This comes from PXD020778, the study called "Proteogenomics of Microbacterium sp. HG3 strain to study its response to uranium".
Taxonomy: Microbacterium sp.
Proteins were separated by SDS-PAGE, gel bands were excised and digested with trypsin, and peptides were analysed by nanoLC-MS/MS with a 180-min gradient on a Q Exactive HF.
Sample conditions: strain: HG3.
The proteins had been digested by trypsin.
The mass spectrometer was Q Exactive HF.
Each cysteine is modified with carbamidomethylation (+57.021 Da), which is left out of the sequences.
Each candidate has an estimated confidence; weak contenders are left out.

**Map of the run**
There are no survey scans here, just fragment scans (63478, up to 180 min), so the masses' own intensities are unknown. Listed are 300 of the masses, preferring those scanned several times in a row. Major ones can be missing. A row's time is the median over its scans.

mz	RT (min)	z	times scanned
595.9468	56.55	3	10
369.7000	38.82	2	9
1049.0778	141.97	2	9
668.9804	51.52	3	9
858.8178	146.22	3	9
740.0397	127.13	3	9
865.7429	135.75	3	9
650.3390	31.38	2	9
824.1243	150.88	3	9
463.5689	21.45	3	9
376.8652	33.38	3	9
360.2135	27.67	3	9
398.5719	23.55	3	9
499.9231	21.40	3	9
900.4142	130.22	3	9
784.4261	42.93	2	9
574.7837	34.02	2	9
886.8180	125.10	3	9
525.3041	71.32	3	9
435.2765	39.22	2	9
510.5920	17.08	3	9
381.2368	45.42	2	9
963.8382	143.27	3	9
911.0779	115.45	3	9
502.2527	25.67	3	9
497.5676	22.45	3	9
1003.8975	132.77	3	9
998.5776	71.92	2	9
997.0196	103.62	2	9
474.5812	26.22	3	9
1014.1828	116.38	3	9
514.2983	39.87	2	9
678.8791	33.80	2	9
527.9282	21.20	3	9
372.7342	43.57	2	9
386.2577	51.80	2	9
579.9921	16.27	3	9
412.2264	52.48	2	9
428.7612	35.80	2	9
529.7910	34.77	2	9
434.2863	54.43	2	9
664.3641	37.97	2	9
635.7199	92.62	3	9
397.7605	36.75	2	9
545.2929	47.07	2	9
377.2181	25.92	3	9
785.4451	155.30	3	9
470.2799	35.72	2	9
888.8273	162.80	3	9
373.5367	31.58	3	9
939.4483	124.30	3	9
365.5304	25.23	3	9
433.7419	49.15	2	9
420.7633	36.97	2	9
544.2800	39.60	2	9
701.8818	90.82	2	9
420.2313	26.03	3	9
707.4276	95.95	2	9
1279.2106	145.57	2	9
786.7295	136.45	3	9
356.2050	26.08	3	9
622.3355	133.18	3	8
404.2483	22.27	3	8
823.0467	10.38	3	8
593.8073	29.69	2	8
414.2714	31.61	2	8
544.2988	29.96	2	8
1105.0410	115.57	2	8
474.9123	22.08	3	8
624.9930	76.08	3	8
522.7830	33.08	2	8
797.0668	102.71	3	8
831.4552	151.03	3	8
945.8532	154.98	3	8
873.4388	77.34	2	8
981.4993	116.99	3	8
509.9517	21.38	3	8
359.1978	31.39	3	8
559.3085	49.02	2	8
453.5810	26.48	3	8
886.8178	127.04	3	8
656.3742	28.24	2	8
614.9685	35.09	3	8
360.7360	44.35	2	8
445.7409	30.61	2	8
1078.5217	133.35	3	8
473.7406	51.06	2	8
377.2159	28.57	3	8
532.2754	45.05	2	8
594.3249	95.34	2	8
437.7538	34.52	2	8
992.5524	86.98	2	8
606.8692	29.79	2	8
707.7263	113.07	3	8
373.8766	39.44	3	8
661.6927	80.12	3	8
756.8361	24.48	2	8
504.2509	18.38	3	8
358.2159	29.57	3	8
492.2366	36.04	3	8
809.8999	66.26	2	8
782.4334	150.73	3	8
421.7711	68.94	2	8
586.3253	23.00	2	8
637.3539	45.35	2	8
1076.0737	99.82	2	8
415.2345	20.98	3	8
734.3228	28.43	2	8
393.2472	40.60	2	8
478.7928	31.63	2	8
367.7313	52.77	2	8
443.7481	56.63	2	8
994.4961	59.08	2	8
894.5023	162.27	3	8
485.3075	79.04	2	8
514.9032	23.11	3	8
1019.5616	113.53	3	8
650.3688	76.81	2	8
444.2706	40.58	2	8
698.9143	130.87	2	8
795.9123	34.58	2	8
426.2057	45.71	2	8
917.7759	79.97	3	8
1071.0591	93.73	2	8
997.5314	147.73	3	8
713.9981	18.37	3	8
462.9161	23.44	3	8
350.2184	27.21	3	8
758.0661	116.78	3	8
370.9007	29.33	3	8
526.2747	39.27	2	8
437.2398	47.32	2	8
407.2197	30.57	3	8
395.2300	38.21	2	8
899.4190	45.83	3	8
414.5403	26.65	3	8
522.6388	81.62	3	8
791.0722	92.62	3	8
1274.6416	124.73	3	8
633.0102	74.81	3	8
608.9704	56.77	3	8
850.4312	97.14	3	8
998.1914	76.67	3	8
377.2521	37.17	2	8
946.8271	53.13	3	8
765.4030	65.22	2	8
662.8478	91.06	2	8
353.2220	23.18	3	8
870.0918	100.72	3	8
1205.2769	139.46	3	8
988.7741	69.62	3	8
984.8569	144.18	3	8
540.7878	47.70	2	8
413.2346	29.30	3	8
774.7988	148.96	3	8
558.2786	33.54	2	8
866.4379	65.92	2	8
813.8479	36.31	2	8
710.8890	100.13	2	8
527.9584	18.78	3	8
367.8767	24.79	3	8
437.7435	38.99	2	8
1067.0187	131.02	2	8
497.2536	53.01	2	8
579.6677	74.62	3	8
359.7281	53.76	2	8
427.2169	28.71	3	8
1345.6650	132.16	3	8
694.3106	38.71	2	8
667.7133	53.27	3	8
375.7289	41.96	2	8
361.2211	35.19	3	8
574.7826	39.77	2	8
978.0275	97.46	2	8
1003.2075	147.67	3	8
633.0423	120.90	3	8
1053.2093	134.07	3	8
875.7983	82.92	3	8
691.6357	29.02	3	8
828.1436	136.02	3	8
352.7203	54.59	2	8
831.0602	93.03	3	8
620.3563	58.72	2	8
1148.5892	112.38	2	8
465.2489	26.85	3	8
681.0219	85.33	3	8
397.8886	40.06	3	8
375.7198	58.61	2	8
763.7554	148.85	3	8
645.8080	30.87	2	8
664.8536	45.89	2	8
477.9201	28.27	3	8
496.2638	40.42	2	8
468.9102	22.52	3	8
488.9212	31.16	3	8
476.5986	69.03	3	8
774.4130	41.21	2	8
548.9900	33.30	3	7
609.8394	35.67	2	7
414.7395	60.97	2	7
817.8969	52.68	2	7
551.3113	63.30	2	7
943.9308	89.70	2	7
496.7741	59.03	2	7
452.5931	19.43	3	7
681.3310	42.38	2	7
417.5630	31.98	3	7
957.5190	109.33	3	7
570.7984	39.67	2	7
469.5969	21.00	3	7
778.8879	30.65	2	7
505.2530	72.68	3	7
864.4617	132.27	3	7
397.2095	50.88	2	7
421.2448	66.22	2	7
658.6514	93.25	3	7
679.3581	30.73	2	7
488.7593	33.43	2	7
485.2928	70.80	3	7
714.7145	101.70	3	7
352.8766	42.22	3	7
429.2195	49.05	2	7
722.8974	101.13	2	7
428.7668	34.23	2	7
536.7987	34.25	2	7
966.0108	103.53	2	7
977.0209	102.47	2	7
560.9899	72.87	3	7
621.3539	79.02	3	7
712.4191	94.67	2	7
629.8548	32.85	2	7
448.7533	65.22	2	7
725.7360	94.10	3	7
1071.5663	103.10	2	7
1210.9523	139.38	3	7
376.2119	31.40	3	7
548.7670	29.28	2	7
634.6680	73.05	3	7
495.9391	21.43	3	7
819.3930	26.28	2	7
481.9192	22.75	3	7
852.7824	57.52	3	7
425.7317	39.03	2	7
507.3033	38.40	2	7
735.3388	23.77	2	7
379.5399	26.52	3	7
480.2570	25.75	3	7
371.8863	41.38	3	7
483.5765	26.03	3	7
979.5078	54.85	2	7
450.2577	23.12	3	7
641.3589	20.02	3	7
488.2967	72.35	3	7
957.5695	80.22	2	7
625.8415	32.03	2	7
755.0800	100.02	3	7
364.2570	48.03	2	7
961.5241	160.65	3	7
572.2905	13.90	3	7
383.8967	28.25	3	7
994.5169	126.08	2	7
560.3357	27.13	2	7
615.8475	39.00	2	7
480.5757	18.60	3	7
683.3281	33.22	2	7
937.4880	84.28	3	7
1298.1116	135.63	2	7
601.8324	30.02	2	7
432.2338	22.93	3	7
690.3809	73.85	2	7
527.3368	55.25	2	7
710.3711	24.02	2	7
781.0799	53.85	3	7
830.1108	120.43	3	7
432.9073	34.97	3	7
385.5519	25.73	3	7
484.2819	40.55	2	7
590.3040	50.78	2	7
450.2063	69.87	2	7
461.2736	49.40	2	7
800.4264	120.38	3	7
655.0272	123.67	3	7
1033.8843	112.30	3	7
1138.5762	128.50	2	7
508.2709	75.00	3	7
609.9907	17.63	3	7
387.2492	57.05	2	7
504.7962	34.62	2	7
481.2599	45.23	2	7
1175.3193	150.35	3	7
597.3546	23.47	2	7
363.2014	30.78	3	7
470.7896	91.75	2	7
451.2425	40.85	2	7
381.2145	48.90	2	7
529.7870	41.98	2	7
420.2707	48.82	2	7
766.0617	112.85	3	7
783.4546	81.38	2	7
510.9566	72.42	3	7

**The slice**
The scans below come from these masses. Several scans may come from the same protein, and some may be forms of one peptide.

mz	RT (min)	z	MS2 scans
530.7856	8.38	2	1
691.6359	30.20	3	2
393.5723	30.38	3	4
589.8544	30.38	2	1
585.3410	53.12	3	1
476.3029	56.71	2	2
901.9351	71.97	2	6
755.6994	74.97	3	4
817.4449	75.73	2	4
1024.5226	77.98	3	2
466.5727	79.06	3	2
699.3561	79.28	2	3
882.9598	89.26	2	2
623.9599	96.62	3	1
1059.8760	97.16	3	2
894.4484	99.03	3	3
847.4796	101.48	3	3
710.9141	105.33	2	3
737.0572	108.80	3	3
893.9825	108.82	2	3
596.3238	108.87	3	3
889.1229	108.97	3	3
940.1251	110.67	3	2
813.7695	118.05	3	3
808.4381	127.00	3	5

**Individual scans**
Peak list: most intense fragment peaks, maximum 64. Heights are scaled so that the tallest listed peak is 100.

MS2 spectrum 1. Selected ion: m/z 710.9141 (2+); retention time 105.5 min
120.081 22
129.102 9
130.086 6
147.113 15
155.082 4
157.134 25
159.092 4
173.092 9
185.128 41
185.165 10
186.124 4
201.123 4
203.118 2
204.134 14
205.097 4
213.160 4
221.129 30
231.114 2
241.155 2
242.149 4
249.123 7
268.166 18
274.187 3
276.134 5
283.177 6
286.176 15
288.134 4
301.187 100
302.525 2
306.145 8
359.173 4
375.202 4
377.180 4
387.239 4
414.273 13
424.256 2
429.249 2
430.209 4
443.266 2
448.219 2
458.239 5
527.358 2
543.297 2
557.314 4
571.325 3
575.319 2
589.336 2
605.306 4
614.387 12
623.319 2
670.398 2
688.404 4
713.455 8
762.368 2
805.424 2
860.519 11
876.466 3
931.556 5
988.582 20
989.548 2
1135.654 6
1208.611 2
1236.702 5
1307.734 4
Peak annotations:
301.187 → y3
185.128 → b2
221.129 → int(TF-CO)
157.134 → a2
120.081 → imm. F
988.582 → y10
268.166 → b3-H2O
147.113 → y1
286.176 → b3
204.134 → y2
414.273 → y4
614.387 → y6
860.519 → y8
129.102 → y1-H2O
173.092 → int(AT)
306.145 → int(TFG)
713.455 → y7
249.123 → int(TF)
1135.654 → y11
283.177 → y3-H2O
130.086 → y1-NH3
931.556 → y9
276.134 → int(FGA)
1236.702 → y12
377.180 → int(ATFG)
1307.734 → y13
155.082 → int(PG)
375.202 → int(GAFV)
205.097 → int(FG)
201.123 → int(SL)
186.124 → y2-H2O
288.134 → int(TFG-H2O)
876.466 → b9-H2O
231.114 → int(TF-H2O)
989.548 → b10-H2O
543.297 → b6-H2O
527.358 → y5
Possible sequences: {"IATFGAFVSLLPGK": "99%"}

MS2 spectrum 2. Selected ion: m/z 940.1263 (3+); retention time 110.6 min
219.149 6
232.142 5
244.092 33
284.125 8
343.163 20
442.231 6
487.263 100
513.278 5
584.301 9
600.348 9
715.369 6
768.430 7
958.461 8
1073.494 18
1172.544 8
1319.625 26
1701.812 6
Peak annotations:
487.263 → y5
244.092 → b2
1319.625 → y12
343.163 → b3
1073.494 → y10
600.348 → y6
584.301 → b6
1172.544 → y11
284.125 → int(PDA)
958.461 → y9
768.430 → b8
715.369 → y7
1701.812 → y16
442.231 → b4
232.142 → y2
Possible sequences: {"DQVVAALAADYPDAVFVDQDDIPGTGR": "99%"}

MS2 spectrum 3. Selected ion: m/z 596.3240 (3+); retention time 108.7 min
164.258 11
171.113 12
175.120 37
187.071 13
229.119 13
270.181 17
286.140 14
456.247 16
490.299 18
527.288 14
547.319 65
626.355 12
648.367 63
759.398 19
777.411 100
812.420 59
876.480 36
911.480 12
Peak annotations:
777.411 → y7
547.319 → y5
648.367 → y6
812.420 → b9
175.120 → y1
876.480 → y8
759.398 → y15++
490.299 → y4
270.181 → b3
456.247 → b5
286.140 → int(VAD)
527.288 → b6
187.071 → int(AD)
229.119 → int(VE)
911.480 → b10
171.113 → b2
626.355 → b7
Possible sequences: {"LGVADAVADVVETGTTLR": "99%"}

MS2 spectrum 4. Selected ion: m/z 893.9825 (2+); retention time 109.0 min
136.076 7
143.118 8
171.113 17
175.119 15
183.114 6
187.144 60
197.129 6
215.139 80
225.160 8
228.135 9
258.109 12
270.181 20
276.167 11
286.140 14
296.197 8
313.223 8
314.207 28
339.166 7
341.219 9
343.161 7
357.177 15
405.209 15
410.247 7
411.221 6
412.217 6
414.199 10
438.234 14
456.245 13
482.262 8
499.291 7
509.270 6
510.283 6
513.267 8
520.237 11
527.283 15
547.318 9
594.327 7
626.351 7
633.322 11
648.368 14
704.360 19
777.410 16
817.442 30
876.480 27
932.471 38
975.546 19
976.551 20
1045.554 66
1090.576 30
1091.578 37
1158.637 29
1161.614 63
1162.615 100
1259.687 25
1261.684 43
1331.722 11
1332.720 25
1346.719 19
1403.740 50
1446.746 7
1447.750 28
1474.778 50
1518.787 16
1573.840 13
The same neutral mass as scan 3, at another charge and at about the same time. Recurring here: that scan's b5, b6, b7, y1, y5, y6, y7 and y8.
Peak annotations:
1161.614 → y11
1091.578 → y10 isotope
1090.576 → y10
876.480 → y8
270.181 → b3
976.551 → y9 isotope
975.546 → y9
171.113 → b2
777.410 → y7
175.119 → y1
357.177 → int(VADA)
527.283 → b6
648.368 → y6
286.140 → int(VAD)
438.234 → b5-H2O
456.245 → b5
258.109 → int(ADA)
1331.722 → y13
341.219 → b4
228.135 → int(GVA)
547.318 → y5
143.118 → a2
313.223 → a4
343.161 → int(GVAD)
626.351 → b7
1446.746 → y14
499.291 → a6
509.270 → b6-H2O
Possible sequences: {"LGVADAVADVVETGTTLR": "99%"}

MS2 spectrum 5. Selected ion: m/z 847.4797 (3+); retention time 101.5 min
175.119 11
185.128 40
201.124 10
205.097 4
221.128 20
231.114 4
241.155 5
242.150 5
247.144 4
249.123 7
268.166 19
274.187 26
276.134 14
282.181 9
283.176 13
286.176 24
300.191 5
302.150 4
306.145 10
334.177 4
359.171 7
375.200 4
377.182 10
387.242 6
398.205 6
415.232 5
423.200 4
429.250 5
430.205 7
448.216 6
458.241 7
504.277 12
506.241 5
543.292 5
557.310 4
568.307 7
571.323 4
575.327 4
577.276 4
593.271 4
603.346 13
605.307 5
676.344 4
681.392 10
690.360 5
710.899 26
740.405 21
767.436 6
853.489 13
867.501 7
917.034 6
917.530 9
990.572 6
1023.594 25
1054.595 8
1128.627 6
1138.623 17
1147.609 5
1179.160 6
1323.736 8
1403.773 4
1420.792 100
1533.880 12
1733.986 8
Compared with scan 1, the neutral mass is about 1119.60 Da heavier. Shared peaks include scan 1's b2 and b3. Shifted by that mass: scan 1's y2 to 1323.736 (y12 here), y3 to 1420.792 (y13 here), y4 to 1533.880 (y14 here), y6 to 1733.986 (y16 here).
Peak annotations:
1420.792 → y13
185.128 → b2
710.899 → y13++
274.187 → y2
1023.594 → y9
286.176 → b3
740.405 → y6
221.128 → int(TF-CO)
268.166 → b3-H2O
1138.623 → y10
276.134 → int(FGA)
853.489 → y7
283.176 → int(PGK)
603.346 → y5
504.277 → y4
1533.880 → y14
175.119 → y1
306.145 → int(TFG)
377.182 → int(ATFG)
201.124 → int(SL)
917.530 → y17++ isotope
282.181 → int(VSL-H2O)
1323.736 → y12
1054.595 → y20++
1733.986 → y16
867.501 → y16++
249.123 → int(TF)
568.307 → int(PGKDGL)
767.436 → y14++
990.572 → y18++
398.205 → int(PGKD)
917.034 → y17++
543.292 → b6-H2O
415.232 → b4-H2O
690.360 → b7-H2O
300.191 → int(VSL)
423.200 → int(FGAF)
1403.773 → y13-NH3
205.097 → int(FG)
334.177 → int(FVS)
375.200 → int(GAFV)
231.114 → int(TF-H2O)
247.144 → int(FV)
Possible sequences: {"IATFGAFVSLLPGKDGLLHVTEVR": "99%"}

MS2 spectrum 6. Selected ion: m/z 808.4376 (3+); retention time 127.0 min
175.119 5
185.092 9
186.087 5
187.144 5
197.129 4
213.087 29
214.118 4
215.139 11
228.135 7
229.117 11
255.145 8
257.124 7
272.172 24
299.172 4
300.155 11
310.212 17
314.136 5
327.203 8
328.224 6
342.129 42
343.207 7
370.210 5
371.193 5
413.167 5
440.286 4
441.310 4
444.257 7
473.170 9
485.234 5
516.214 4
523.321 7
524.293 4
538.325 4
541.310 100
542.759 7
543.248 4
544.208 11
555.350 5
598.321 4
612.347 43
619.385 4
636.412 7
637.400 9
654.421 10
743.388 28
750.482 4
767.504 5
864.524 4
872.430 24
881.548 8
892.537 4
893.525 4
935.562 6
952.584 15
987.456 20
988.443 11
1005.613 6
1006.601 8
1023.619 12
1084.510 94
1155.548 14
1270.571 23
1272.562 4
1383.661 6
Peak annotations:
541.310 → y5
1084.510 → y10
612.347 → y6
342.129 → int(PDE)
213.087 → int(PD)
743.388 → y7
872.430 → y8
272.172 → y2
1270.571 → y12
987.456 → y9
310.212 → b3-H2O
1155.548 → y11
300.155 → int(AID)
544.208 → int(PDEMA)
229.117 → int(ID)
215.139 → b2
654.421 → b6
473.170 → int(PDEM)
185.092 → int(PD-CO)
255.145 → y2-NH3
327.203 → int(LNV)
881.548 → b8
444.257 → y4
228.135 → int(LN)
636.412 → b6-H2O
542.759 → y10++
343.207 → y3
328.224 → b3
1383.661 → y13
175.119 → y1
371.193 → int(AIDA)
555.350 → b5
187.144 → a2
413.167 → int(APDE)
767.504 → b7
750.482 → b7-NH3
538.325 → b5-NH3
197.129 → b2-H2O
440.286 → int(ILNV)
214.118 → y4-NH3++
441.310 → b4
864.524 → b8-NH3
Possible sequences: {"LTILNVLNSAIDAPDEMAPTAPR selected as M+1": "85%"}

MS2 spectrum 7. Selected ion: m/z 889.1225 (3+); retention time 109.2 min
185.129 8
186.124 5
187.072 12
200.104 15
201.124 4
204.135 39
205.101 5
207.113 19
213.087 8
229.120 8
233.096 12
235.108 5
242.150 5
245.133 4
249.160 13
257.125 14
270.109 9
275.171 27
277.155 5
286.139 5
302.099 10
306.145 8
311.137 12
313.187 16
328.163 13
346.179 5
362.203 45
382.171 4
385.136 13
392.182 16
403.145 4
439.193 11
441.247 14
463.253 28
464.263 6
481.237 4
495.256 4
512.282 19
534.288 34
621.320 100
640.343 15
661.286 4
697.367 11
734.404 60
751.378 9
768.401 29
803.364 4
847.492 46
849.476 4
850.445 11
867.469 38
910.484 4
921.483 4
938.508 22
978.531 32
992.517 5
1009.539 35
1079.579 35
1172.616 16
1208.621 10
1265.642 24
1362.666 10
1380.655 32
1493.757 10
Peak annotations:
621.320 → y7
734.404 → y8
847.492 → y9
362.203 → y4
204.135 → y2
867.469 → b9
1009.539 → b11
1079.579 → y11
534.288 → y6
1380.655 → y14
978.531 → y10
768.401 → b8
463.253 → y5
275.171 → y3
1265.642 → y13
938.508 → b10
512.282 → b5
207.113 → int(AY-CO)
392.182 → int(YLD)
313.187 → b3
1172.616 → b12
640.343 → b6
200.104 → int(AQ)
441.247 → b4
257.125 → int(QQ)
328.163 → int(AQQ)
249.160 → int(YL-CO)
187.072 → int(GE)
233.096 → int(TM)
850.445 → b9-NH3
697.367 → b7
1362.666 → y14-H2O
302.099 → int(DGE)
1493.757 → y15
1208.621 → y12
751.378 → b8-NH3
306.145 → int(AAY)
185.129 → b2
229.120 → int(LD)
242.150 → int(AVA)
235.108 → int(AY)
346.179 → int(TML)
286.139 → int(LDG)
992.517 → b11-NH3
186.124 → y2-H2O
277.155 → int(YL)
205.101 → int(TM-CO)
245.133 → int(ML)
495.256 → b5-NH3
921.483 → b10-NH3
403.145 → int(DGET)
201.124 → int(LS)
Possible sequences: {"LAQQAQGAVAAYLDGETMLLSATSAGK": "99%"}

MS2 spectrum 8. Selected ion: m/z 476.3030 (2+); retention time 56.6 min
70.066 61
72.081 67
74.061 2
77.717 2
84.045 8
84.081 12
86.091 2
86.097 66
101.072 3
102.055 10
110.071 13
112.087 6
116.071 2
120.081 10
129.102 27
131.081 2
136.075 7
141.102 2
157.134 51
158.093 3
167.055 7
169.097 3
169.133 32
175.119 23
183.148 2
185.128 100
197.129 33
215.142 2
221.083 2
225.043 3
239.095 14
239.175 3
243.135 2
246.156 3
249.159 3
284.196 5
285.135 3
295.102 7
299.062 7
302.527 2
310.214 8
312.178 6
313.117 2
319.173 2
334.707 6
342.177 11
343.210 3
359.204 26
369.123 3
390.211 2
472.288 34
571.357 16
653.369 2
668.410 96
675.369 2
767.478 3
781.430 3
Peak annotations:
185.128 → b2
668.410 → y6
72.081 → imm. V
86.097 → imm. L/I
70.066 → imm. P
157.134 → a2
472.288 → y4
197.129 → int(VP)
169.133 → int(VP-CO)
359.204 → y3
175.119 → y1
571.357 → y5
342.177 → y3-NH3
310.214 → int(LVP)
112.087 → imm. R-NH3
334.707 → y6++
284.196 → b3
158.093 → y1-NH3
767.478 → y7
Possible sequences: {"ALVPVLPSR": "99%"}

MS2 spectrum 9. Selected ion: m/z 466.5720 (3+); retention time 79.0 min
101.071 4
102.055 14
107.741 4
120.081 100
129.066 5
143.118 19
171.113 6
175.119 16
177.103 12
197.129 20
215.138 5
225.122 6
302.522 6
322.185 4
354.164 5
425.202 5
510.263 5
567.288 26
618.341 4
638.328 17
Peak annotations:
120.081 → imm. F
567.288 → y5
143.118 → int(LG-CO)
638.328 → y6
175.119 → y1
102.055 → a1
171.113 → int(LG)
225.122 → b2-H2O
510.263 → y4
215.138 → a2
129.066 → int(AG)
354.164 → b3-H2O
425.202 → b4-H2O
322.185 → y2
101.071 → int(AG-CO)
Possible sequences: {"EIEALGFAGSTFR": "90%"}

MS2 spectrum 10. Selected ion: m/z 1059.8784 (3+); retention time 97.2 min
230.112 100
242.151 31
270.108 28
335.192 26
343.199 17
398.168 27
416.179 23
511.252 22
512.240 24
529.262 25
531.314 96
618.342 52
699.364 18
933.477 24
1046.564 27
Peak annotations:
230.112 → int(TQ)
531.314 → y5
618.342 → y6
242.151 → int(QI)
270.108 → b3-H2O
398.168 → b4-H2O
1046.564 → y10
335.192 → y3
529.262 → b5
933.477 → y9
512.240 → b5-NH3
416.179 → b4
511.252 → b5-H2O
699.364 → b7
343.199 → int(TQI)
Possible sequences: {"GETQILGVTTLNMLKM[Oxidation]EQQIDSLSPVTSK": "45%", "GETQILGVTTLNM[Oxidation]LKMEQQIDSLSPVTSK": "45%"}
These differ only in where the modification sits.

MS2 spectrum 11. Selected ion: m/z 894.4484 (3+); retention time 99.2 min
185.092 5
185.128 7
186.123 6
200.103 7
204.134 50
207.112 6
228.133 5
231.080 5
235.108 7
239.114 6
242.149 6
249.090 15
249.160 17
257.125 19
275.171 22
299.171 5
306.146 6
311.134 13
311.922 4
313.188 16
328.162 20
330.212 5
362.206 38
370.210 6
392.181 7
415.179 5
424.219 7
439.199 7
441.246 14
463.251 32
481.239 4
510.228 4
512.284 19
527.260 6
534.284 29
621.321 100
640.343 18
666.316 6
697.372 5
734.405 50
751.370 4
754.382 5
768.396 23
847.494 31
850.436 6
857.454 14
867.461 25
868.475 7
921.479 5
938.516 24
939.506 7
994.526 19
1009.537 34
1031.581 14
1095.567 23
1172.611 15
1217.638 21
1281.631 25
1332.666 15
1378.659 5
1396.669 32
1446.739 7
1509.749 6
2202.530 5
Against scan 7, the neutral mass is about 15.98 Da heavier. Shared peaks include that scan's y2, y3, y4, y5, y6, y7, y8 and y9. Shifted by that mass: scan 7's y10 to 994.526, y11 to 1095.567, y13 to 1281.631, y15 to 1509.749.
Peak annotations:
621.321 → y7
734.405 → y8
204.134 → y2
362.206 → y4
1009.537 → b11
463.251 → y5
1396.669 → y14
847.494 → y9
534.284 → y6
867.461 → b9
1281.631 → y13
938.516 → b10
768.396 → b8
1095.567 → y11
275.171 → y3
1217.638 → y13-CH4SO
328.162 → int(AQQ)
512.284 → b5
994.526 → y10
257.125 → int(QQ)
640.343 → b6
313.188 → b3
1332.666 → y14-CH4SO
1172.611 → b12
249.090 → int(TM[Oxidation])
441.246 → b4
1031.581 → y11-CH4SO
185.128 → b2
200.103 → int(AQ)
235.108 → int(AY)
392.181 → int(YLD)
424.219 → b4-NH3
207.112 → int(AY-CO)
306.146 → int(AAY)
1509.749 → y15
242.149 → int(AVA)
186.123 → y2-H2O
850.436 → b9-NH3
921.479 → b10-NH3
231.080 → int(TM[Oxidation]-H2O)
228.133 → int(GAV)
697.372 → b7
1378.659 → y14-H2O
299.171 → int(GAVA)
751.370 → b8-NH3
Possible sequences: {"LAQQAQGAVAAYLDGETM[Oxidation]LLSATSAGK": "90%"}

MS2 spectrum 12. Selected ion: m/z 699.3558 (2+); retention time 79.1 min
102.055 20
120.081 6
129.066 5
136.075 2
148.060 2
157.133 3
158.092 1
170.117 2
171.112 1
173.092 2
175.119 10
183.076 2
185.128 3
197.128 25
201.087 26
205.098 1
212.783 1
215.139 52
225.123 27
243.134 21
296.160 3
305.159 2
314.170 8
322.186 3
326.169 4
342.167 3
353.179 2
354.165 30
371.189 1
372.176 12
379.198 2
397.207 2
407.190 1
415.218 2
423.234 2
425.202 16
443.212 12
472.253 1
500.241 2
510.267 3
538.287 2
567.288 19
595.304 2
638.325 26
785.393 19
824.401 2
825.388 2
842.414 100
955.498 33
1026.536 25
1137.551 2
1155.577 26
Same neutral mass as scan 9, at another charge and at about the same time. The peaks in common include scan 9's y1, y2, y4, y5 and y6.
Peak annotations:
842.414 → y8
215.139 → a2
955.498 → y9
354.165 → b3-H2O
225.123 → b2-H2O
1155.577 → y11
638.325 → y6
201.087 → int(EA)
1026.536 → y10
243.134 → b2
102.055 → a1
785.393 → y7
567.288 → y5
425.202 → b4-H2O
372.176 → b3
443.212 → b4
175.119 → y1
314.170 → int(IEA)
120.081 → imm. F
129.066 → int(AG)
510.267 → y4
157.133 → int(AL-CO)
185.128 → int(AL)
296.160 → int(IEA-H2O)
322.186 → y2
305.159 → y2-NH3
183.076 → int(EA-H2O)
173.092 → int(EA-CO)
595.304 → b6-H2O
538.287 → b5-H2O
825.388 → y8-NH3
415.218 → a4
423.234 → y3
824.401 → y8-H2O
205.098 → int(GF)
158.092 → y1-NH3
171.112 → int(LG)
371.189 → int(EALG)
Possible sequences: {"EIEALGFAGSTFR": "99%"}

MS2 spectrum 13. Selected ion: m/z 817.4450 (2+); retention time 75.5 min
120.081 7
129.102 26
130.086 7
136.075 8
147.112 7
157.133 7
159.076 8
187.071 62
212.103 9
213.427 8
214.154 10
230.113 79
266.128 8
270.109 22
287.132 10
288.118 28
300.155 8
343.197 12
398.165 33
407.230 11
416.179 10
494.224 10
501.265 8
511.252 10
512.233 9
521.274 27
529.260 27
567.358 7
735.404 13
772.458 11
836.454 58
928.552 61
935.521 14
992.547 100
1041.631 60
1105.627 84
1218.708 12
Peak annotations:
992.547 → y9
1105.627 → y10
230.113 → int(TQ)
187.071 → b2
1041.631 → y10-CH4SO
836.454 → y7
398.165 → b4-H2O
288.118 → b3
529.260 → b5
521.274 → y4
129.102 → y1-H2O
270.109 → b3-H2O
935.521 → y8
735.404 → y6
343.197 → int(TQI)
1218.708 → y11
772.458 → y7-CH4SO
407.230 → y3
416.179 → b4
511.252 → b5-H2O
512.233 → b5-NH3
212.103 → int(TQ-H2O)
159.076 → a2
501.265 → a5
147.112 → y1
130.086 → y1-NH3
Possible sequences: {"GETQILGVTTLNM[Oxidation]LK": "99%"}

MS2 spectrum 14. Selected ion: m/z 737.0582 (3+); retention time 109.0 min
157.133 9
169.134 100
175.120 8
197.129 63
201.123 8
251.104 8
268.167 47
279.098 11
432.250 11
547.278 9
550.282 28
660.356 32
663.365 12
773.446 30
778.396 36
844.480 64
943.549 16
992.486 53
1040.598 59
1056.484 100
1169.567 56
Peak annotations:
1056.484 → b8
169.134 → int(PV-CO)
844.480 → y8
197.129 → int(PV)
1040.598 → y10
1169.567 → b9
992.486 → b8-CH4SO
268.167 → int(PVA)
778.396 → b6
660.356 → y6
773.446 → y7
550.282 → b4
943.549 → y9
663.365 → b5
279.098 → int(DY)
432.250 → y4
547.278 → y5
251.104 → int(DY-CO)
Possible sequences: {"RFVM[Oxidation]IDYDLPVALLDDAVK": "99%"}

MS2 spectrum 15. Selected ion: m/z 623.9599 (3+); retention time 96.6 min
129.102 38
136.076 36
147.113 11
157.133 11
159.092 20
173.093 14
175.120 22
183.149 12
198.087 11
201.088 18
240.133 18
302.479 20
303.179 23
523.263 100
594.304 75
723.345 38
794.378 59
Peak annotations:
523.263 → y5
594.304 → y6
794.378 → y8
723.345 → y7
136.076 → imm. Y
303.179 → y3
175.120 → y1
240.133 → b3-H2O
201.088 → int(AE)
173.093 → int(TA)
Possible sequences: {"GSLSETAADMLAEAGYAGR": "90%"}

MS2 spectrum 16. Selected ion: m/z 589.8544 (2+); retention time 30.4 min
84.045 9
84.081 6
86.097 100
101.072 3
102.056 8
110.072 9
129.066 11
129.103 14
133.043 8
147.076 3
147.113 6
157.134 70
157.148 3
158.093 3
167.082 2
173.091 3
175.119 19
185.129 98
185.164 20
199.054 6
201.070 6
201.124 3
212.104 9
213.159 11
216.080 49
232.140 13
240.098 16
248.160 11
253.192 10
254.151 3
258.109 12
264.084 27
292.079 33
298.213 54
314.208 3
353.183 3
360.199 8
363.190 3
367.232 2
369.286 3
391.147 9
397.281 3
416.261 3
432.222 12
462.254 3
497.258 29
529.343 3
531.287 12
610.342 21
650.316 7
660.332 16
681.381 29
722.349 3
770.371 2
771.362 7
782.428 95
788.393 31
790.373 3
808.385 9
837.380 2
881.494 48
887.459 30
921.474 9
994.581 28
Peak annotations:
86.097 → imm. L/I
185.129 → b2
782.428 → y7
157.134 → a2
298.213 → b3
881.494 → y8
497.258 → y4
681.381 → y6
994.581 → y9
610.342 → y5
185.164 → int(LV-CO)
175.119 → y1
213.159 → int(LV)
110.072 → imm. H
360.199 → y3
158.093 → y1-NH3
201.124 → int(VT)
397.281 → b4
314.208 → int(LVT)
369.286 → a4
173.091 → int(TA)
Possible sequences: {"AILVTAIHNAR": "99%"}
Probable co-eluting peptide: CMVQEVAEGR (2+, m/z 589.77): y2 232.140, b2 292.079, b3 391.147, y4 432.222, y5 531.287, y6 660.332, y7 788.393, y8 887.459

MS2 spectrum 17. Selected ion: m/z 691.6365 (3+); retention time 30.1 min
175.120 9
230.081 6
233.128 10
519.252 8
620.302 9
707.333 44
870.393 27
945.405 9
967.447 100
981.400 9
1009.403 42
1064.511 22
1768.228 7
Peak annotations:
967.447 → y9
707.333 → y7
1009.403 → b7
870.393 → y8
1064.511 → y10
175.120 → y1
620.302 → y6
945.405 → b7-CH4SO
981.400 → a7
519.252 → y5
Possible sequences: {"YM[Oxidation]HHYNFPPYSTGETGR": "90%"}

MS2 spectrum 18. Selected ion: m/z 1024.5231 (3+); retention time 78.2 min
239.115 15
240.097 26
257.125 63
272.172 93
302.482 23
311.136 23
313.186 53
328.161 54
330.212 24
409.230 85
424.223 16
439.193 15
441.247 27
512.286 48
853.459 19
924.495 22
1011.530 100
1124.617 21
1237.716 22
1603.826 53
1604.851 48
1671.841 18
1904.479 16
Compared with scan 11, the neutral mass is about 390.22 Da heavier. The peaks in common include that scan's b3, b4 and b5. Moved by the same mass: scan 11's y5 to 853.459 (y8 here), y6 to 924.495 (y9 here), y7 to 1011.530 (y10 here), y8 to 1124.617 (y11 here), y9 to 1237.716 (y12 here).
Peak annotations:
1011.530 → y10
272.172 → y2
409.230 → y3
257.125 → int(QQ)
328.161 → int(AQQ)
313.186 → b3
512.286 → b5
441.247 → b4
924.495 → y9
1237.716 → y12
1124.617 → y11
853.459 → y8
1671.841 → y16
424.223 → b4-NH3
Possible sequences: {"LAQQAQGAVAAYLDGETM[Oxidation]LLSATSAGKHPR": "90%"}

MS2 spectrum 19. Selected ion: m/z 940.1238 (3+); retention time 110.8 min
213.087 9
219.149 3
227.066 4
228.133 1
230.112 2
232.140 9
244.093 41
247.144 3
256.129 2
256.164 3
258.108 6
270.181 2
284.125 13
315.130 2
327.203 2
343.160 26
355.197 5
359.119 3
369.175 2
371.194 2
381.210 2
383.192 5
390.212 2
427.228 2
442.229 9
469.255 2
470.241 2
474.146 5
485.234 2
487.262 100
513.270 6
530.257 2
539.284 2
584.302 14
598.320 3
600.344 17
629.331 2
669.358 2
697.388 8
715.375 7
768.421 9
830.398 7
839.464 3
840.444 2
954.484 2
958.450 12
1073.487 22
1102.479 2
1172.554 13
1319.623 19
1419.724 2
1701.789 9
Same precursor as scan 2 and at about the same time. Shared peaks include scan 2's y5, y6, y7, y9, y10, y11, y12 and y16.
Peak annotations:
487.262 → y5
244.093 → b2
343.160 → b3
1073.487 → y10
1319.623 → y12
600.344 → y6
584.302 → b6
1172.554 → y11
284.125 → int(PDA)
958.450 → y9
442.229 → b4
768.421 → b8
1701.789 → y16
232.140 → y2
213.087 → int(PD)
697.388 → b7
715.375 → y7
830.398 → y8
258.108 → int(AAD)
513.270 → b5
383.192 → int(PDAV)
474.146 → int(DQDD)
227.066 → b2-NH3
219.149 → int(VF-CO)
256.164 → int(AAL)
247.144 → int(VF)
839.464 → b9
359.119 → int(DQD)
390.212 → y4
629.331 → int(PDAVFV)
270.181 → int(VVA)
470.241 → y5-NH3
954.484 → b10
256.129 → int(PGT)
327.203 → int(QVV)
530.257 → int(PDAVF)
371.194 → int(LAAD)
469.255 → y5-H2O
228.133 → int(QV)
Possible sequences: {"DQVVAALAADYPDAVFVDQDDIPGTGR": "99%"}

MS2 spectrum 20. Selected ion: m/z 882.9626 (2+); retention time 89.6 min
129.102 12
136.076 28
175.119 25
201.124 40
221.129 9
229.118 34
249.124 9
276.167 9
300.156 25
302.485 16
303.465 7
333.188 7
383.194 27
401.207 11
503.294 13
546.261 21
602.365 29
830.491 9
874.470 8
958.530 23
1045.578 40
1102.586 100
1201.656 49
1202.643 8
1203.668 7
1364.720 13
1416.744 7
Peak annotations:
1102.586 → y12
1201.656 → y13
201.124 → a2
229.118 → b2
602.365 → y6
136.076 → imm. Y
383.194 → b4-H2O
300.156 → b3
175.119 → y1
958.530 → y10
546.261 → b5-H2O
503.294 → y5
1364.720 → y14
401.207 → b4
333.188 → y3
Possible sequences: {"DIATYVGSGAIDVGITGR": "90%", "DIATYVGSGALDVGITGR": "5%"}
The sequence fits with Ile and with Leu.

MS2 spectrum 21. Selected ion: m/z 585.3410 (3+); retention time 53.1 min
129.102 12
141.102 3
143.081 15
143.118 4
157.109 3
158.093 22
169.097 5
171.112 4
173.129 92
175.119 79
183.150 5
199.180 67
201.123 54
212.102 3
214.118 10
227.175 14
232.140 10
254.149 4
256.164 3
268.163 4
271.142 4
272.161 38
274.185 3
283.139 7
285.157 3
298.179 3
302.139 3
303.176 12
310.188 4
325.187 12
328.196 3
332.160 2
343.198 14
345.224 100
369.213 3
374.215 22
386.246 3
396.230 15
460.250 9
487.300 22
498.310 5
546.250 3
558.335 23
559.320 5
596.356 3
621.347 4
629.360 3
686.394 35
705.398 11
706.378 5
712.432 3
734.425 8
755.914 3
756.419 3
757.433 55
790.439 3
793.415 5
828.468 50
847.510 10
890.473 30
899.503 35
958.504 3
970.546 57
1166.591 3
Peak annotations:
345.224 → y3
175.119 → y1
199.180 → a2
890.473 → y8
158.093 → y1-NH3
227.175 → b2
705.398 → b12++
847.510 → b7-NH3
460.250 → y4
498.310 → b4
706.378 → y6
793.415 → y7
559.320 → y5
756.419 → y13-NH3++ isotope
755.914 → y13-NH3++
328.196 → y3-NH3
298.179 → b5++
790.439 → b14++
157.109 → y1-H2O
332.160 → int(PSF)
Possible sequences: {"LIDRPLRPSFVDGLR": "99%"}
Probable co-eluting peptide: SIAAAAQAIAAGR (2+, m/z 585.83): b2 201.123, y2 232.140, b3 272.161, y3 303.176, b4 343.198, y4 374.215, y5 487.300, y6 558.335, y7 686.394, y8 757.433, y9 828.468, y10 899.503, y11 970.546

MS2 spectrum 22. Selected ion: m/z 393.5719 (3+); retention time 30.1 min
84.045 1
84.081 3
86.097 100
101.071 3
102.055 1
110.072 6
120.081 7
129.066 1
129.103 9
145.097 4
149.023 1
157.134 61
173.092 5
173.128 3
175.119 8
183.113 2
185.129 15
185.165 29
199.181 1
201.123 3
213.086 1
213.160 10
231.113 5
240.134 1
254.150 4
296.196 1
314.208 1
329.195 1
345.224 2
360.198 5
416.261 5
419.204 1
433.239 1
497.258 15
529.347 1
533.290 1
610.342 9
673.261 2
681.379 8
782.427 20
Same neutral mass as scan 16, in a different charge state and at about the same time. The peaks in common include scan 16's b2, y1, y3, y4, y5, y6 and y7.
Peak annotations:
86.097 → imm. L/I
157.134 → a2
185.165 → int(LV-CO)
782.427 → y7
497.258 → y4
185.129 → b2
213.160 → int(LV)
610.342 → y5
681.379 → y6
175.119 → y1
110.072 → imm. H
360.198 → y3
173.092 → int(TA)
145.097 → int(TA-CO)
201.123 → int(VT)
173.128 → int(VT-CO)
183.113 → int(VT-H2O)
296.196 → int(LVT-H2O)
314.208 → int(LVT)
Possible sequences: {"AILVTAIHNAR": "99%"}

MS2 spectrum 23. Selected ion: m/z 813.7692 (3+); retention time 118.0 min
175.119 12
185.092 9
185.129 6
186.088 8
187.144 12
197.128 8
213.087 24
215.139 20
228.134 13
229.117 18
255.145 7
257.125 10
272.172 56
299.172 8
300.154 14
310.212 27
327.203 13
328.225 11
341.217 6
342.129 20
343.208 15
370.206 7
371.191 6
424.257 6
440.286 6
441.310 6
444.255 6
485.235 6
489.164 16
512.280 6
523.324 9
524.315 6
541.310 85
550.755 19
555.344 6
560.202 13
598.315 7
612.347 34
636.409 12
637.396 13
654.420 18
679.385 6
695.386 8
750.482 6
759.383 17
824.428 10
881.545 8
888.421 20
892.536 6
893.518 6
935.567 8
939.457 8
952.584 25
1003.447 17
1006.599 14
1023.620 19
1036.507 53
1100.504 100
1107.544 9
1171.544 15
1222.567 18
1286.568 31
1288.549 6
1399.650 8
Peak annotations:
1100.504 → y10
541.310 → y5
272.172 → y2
1036.507 → y10-CH4SO
612.347 → y6
1286.568 → y12
310.212 → b3-H2O
213.087 → int(PD)
888.421 → y8
342.129 → int(PDE)
215.139 → b2
550.755 → y10++
654.420 → b6
229.117 → int(ID)
1222.567 → y12-CH4SO
1003.447 → y9
759.383 → y7
489.164 → int(PDEM[Oxidation])
1171.544 → y11
343.208 → y3
300.154 → int(AID)
637.396 → b6-NH3
327.203 → int(LNV)
560.202 → int(PDEM[Oxidation]A)
228.134 → int(LN)
175.119 → y1
187.144 → a2
636.409 → b6-H2O
328.225 → b3
824.428 → y8-CH4SO
1107.544 → y11-CH4SO
185.092 → int(PD-CO)
1399.650 → y13
881.545 → b8
939.457 → y9-CH4SO
695.386 → y7-CH4SO
197.128 → b2-H2O
255.145 → y2-NH3
371.191 → y7-H2O++
444.255 → y4
750.482 → b7-NH3
441.310 → b4
555.344 → b5
440.286 → int(ILNV)
341.217 → int(ILN)
185.129 → int(AI)
Possible sequences: {"LTILNVLNSAIDAPDEM[Oxidation]APTAPR selected as M+1": "90%"}

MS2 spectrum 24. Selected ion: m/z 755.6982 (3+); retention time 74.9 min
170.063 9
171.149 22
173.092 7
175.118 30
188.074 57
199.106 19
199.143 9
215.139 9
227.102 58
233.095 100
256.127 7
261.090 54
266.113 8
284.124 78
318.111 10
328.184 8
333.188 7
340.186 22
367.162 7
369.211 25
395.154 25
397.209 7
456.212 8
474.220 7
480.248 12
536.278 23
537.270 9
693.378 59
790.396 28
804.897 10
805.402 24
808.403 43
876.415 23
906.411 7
Peak annotations:
233.095 → a2
284.124 → int(EGP)
693.378 → y6
227.102 → int(PE)
261.090 → b2
808.403 → y7
175.118 → y1
790.396 → y7-H2O
340.186 → int(PEI)
199.106 → int(PE-CO)
318.111 → b3
804.897 → y15++
215.139 → int(IT)
266.113 → int(EGP-H2O)
328.184 → int(VLD)
173.092 → int(TA)
333.188 → y3
906.411 → y8-NH3
397.209 → int(GPEI)
Possible sequences: {"MEGPEITATEAVLDN[Deamidated]GRFGTR": "70%"}

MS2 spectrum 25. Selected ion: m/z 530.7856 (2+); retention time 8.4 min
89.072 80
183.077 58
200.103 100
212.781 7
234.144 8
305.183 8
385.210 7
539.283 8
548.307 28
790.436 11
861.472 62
Peak annotations:
200.103 → b2
861.472 → y9
183.077 → b2-NH3
548.307 → y6
790.436 → y8
234.144 → y2
305.183 → y3
385.210 → int(AELA)
Possible sequences: {"AQAELAATASK": "99%"}

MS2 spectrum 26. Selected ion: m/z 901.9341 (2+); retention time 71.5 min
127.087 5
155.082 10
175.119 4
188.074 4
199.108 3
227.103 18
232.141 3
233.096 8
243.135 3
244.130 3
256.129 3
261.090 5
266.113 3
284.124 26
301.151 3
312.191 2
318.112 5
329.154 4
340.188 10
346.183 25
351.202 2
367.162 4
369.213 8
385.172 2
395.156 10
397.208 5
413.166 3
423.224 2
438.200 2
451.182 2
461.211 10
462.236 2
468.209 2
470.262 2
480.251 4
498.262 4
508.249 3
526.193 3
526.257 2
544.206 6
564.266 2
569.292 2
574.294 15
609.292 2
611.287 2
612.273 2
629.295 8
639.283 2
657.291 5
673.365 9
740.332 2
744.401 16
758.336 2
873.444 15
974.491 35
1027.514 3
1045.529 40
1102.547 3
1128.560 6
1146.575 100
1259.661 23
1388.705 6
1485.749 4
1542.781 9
Peak annotations:
1146.575 → y11
1045.529 → y10
974.491 → y9
284.124 → int(EGP)
346.183 → y3
1259.661 → y12
227.103 → int(PE)
744.401 → y7
574.294 → y5
873.444 → y8
340.188 → int(PEI)
461.211 → y4
155.082 → int(GP)
673.365 → y6
1542.781 → y15
629.295 → a6
233.096 → a2
544.206 → b5
1388.705 → y13
1128.560 → y11-H2O
397.208 → int(GPEI)
261.090 → b2
318.112 → b3
127.087 → int(GP-CO)
657.291 → b6
175.119 → y1
329.154 → y3-NH3
1485.749 → y14
413.166 → int(EGPE)
266.113 → int(EGP-H2O)
199.108 → int(PE-CO)
243.135 → int(EI)
1027.514 → y10-H2O
232.141 → y2
526.193 → b5-H2O
639.283 → b6-H2O
758.336 → b7
740.332 → b7-H2O
Possible sequences: {"MEGPEITATEAVLDNGR": "99%"}

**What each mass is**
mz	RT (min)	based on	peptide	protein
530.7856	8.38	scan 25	AQAELAATASK	pnp
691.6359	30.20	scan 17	YM[Oxidation]HHYNFPPYSTGETGR	pnp
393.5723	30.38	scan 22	AILVTAIHNAR	hisG
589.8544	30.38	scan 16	AILVTAIHNAR	hisG
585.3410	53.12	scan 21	LIDRPLRPSFVDGLR	pnp
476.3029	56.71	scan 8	ALVPVLPSR	pnp
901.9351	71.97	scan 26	MEGPEITATEAVLDNGR	pnp
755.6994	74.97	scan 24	MEGPEITATEAVLDN[Deamidated]GRFGTR (uncertain)	pnp, if the peptide is right
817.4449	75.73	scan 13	GETQILGVTTLNM[Oxidation]LK	pnp
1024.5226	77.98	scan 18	LAQQAQGAVAAYLDGETM[Oxidation]LLSATSAGKHPR	pnp
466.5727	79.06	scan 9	EIEALGFAGSTFR	hisG
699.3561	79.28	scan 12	EIEALGFAGSTFR	hisG
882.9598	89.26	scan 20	DIATYVGSGAIDVGITGR	hisG
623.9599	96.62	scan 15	GSLSETAADMLAEAGYAGR	hisG
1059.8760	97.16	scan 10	GETQILGVTTLNMLKM[Oxidation]EQQIDSLSPVTSK (site uncertain)	pnp
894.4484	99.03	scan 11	LAQQAQGAVAAYLDGETM[Oxidation]LLSATSAGK	pnp
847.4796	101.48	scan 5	IATFGAFVSLLPGKDGLLHVTEVR	pnp
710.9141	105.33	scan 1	IATFGAFVSLLPGK	pnp
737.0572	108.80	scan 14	RFVM[Oxidation]IDYDLPVALLDDAVK	hisG
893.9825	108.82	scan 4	LGVADAVADVVETGTTLR	hisG
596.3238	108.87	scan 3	LGVADAVADVVETGTTLR	hisG
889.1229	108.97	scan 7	LAQQAQGAVAAYLDGETMLLSATSAGK	pnp
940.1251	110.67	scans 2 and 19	DQVVAALAADYPDAVFVDQDDIPGTGR	-
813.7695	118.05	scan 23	LTILNVLNSAIDAPDEM[Oxidation]APTAPR selected as M+1	a variant or close relative of pnp
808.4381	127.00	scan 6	LTILNVLNSAIDAPDEMAPTAPR selected as M+1	a variant or close relative of pnp

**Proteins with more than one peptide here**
- Scans 1, 5, 6, 7, 8, 10, 11, 13, 17, 18, 21, 23, 25 and 26: 12 peptides of Polyribonucleotide nucleotidyltransferase (pnp, A0A4Y4B6L8, Microbacterium maritypicum) or of its close relatives. Scan 24 may belong here too.
- Scans 3, 4, 9, 12, 14, 15, 16, 20 and 22: 6 peptides of ATP phosphoribosyltransferase (hisG, A0A4Y4B9A8, Microbacterium maritypicum). These scans cover residues 10-28, 52-69, 82-94, 147-164, 207-225 and 269-279 of its 280 residues.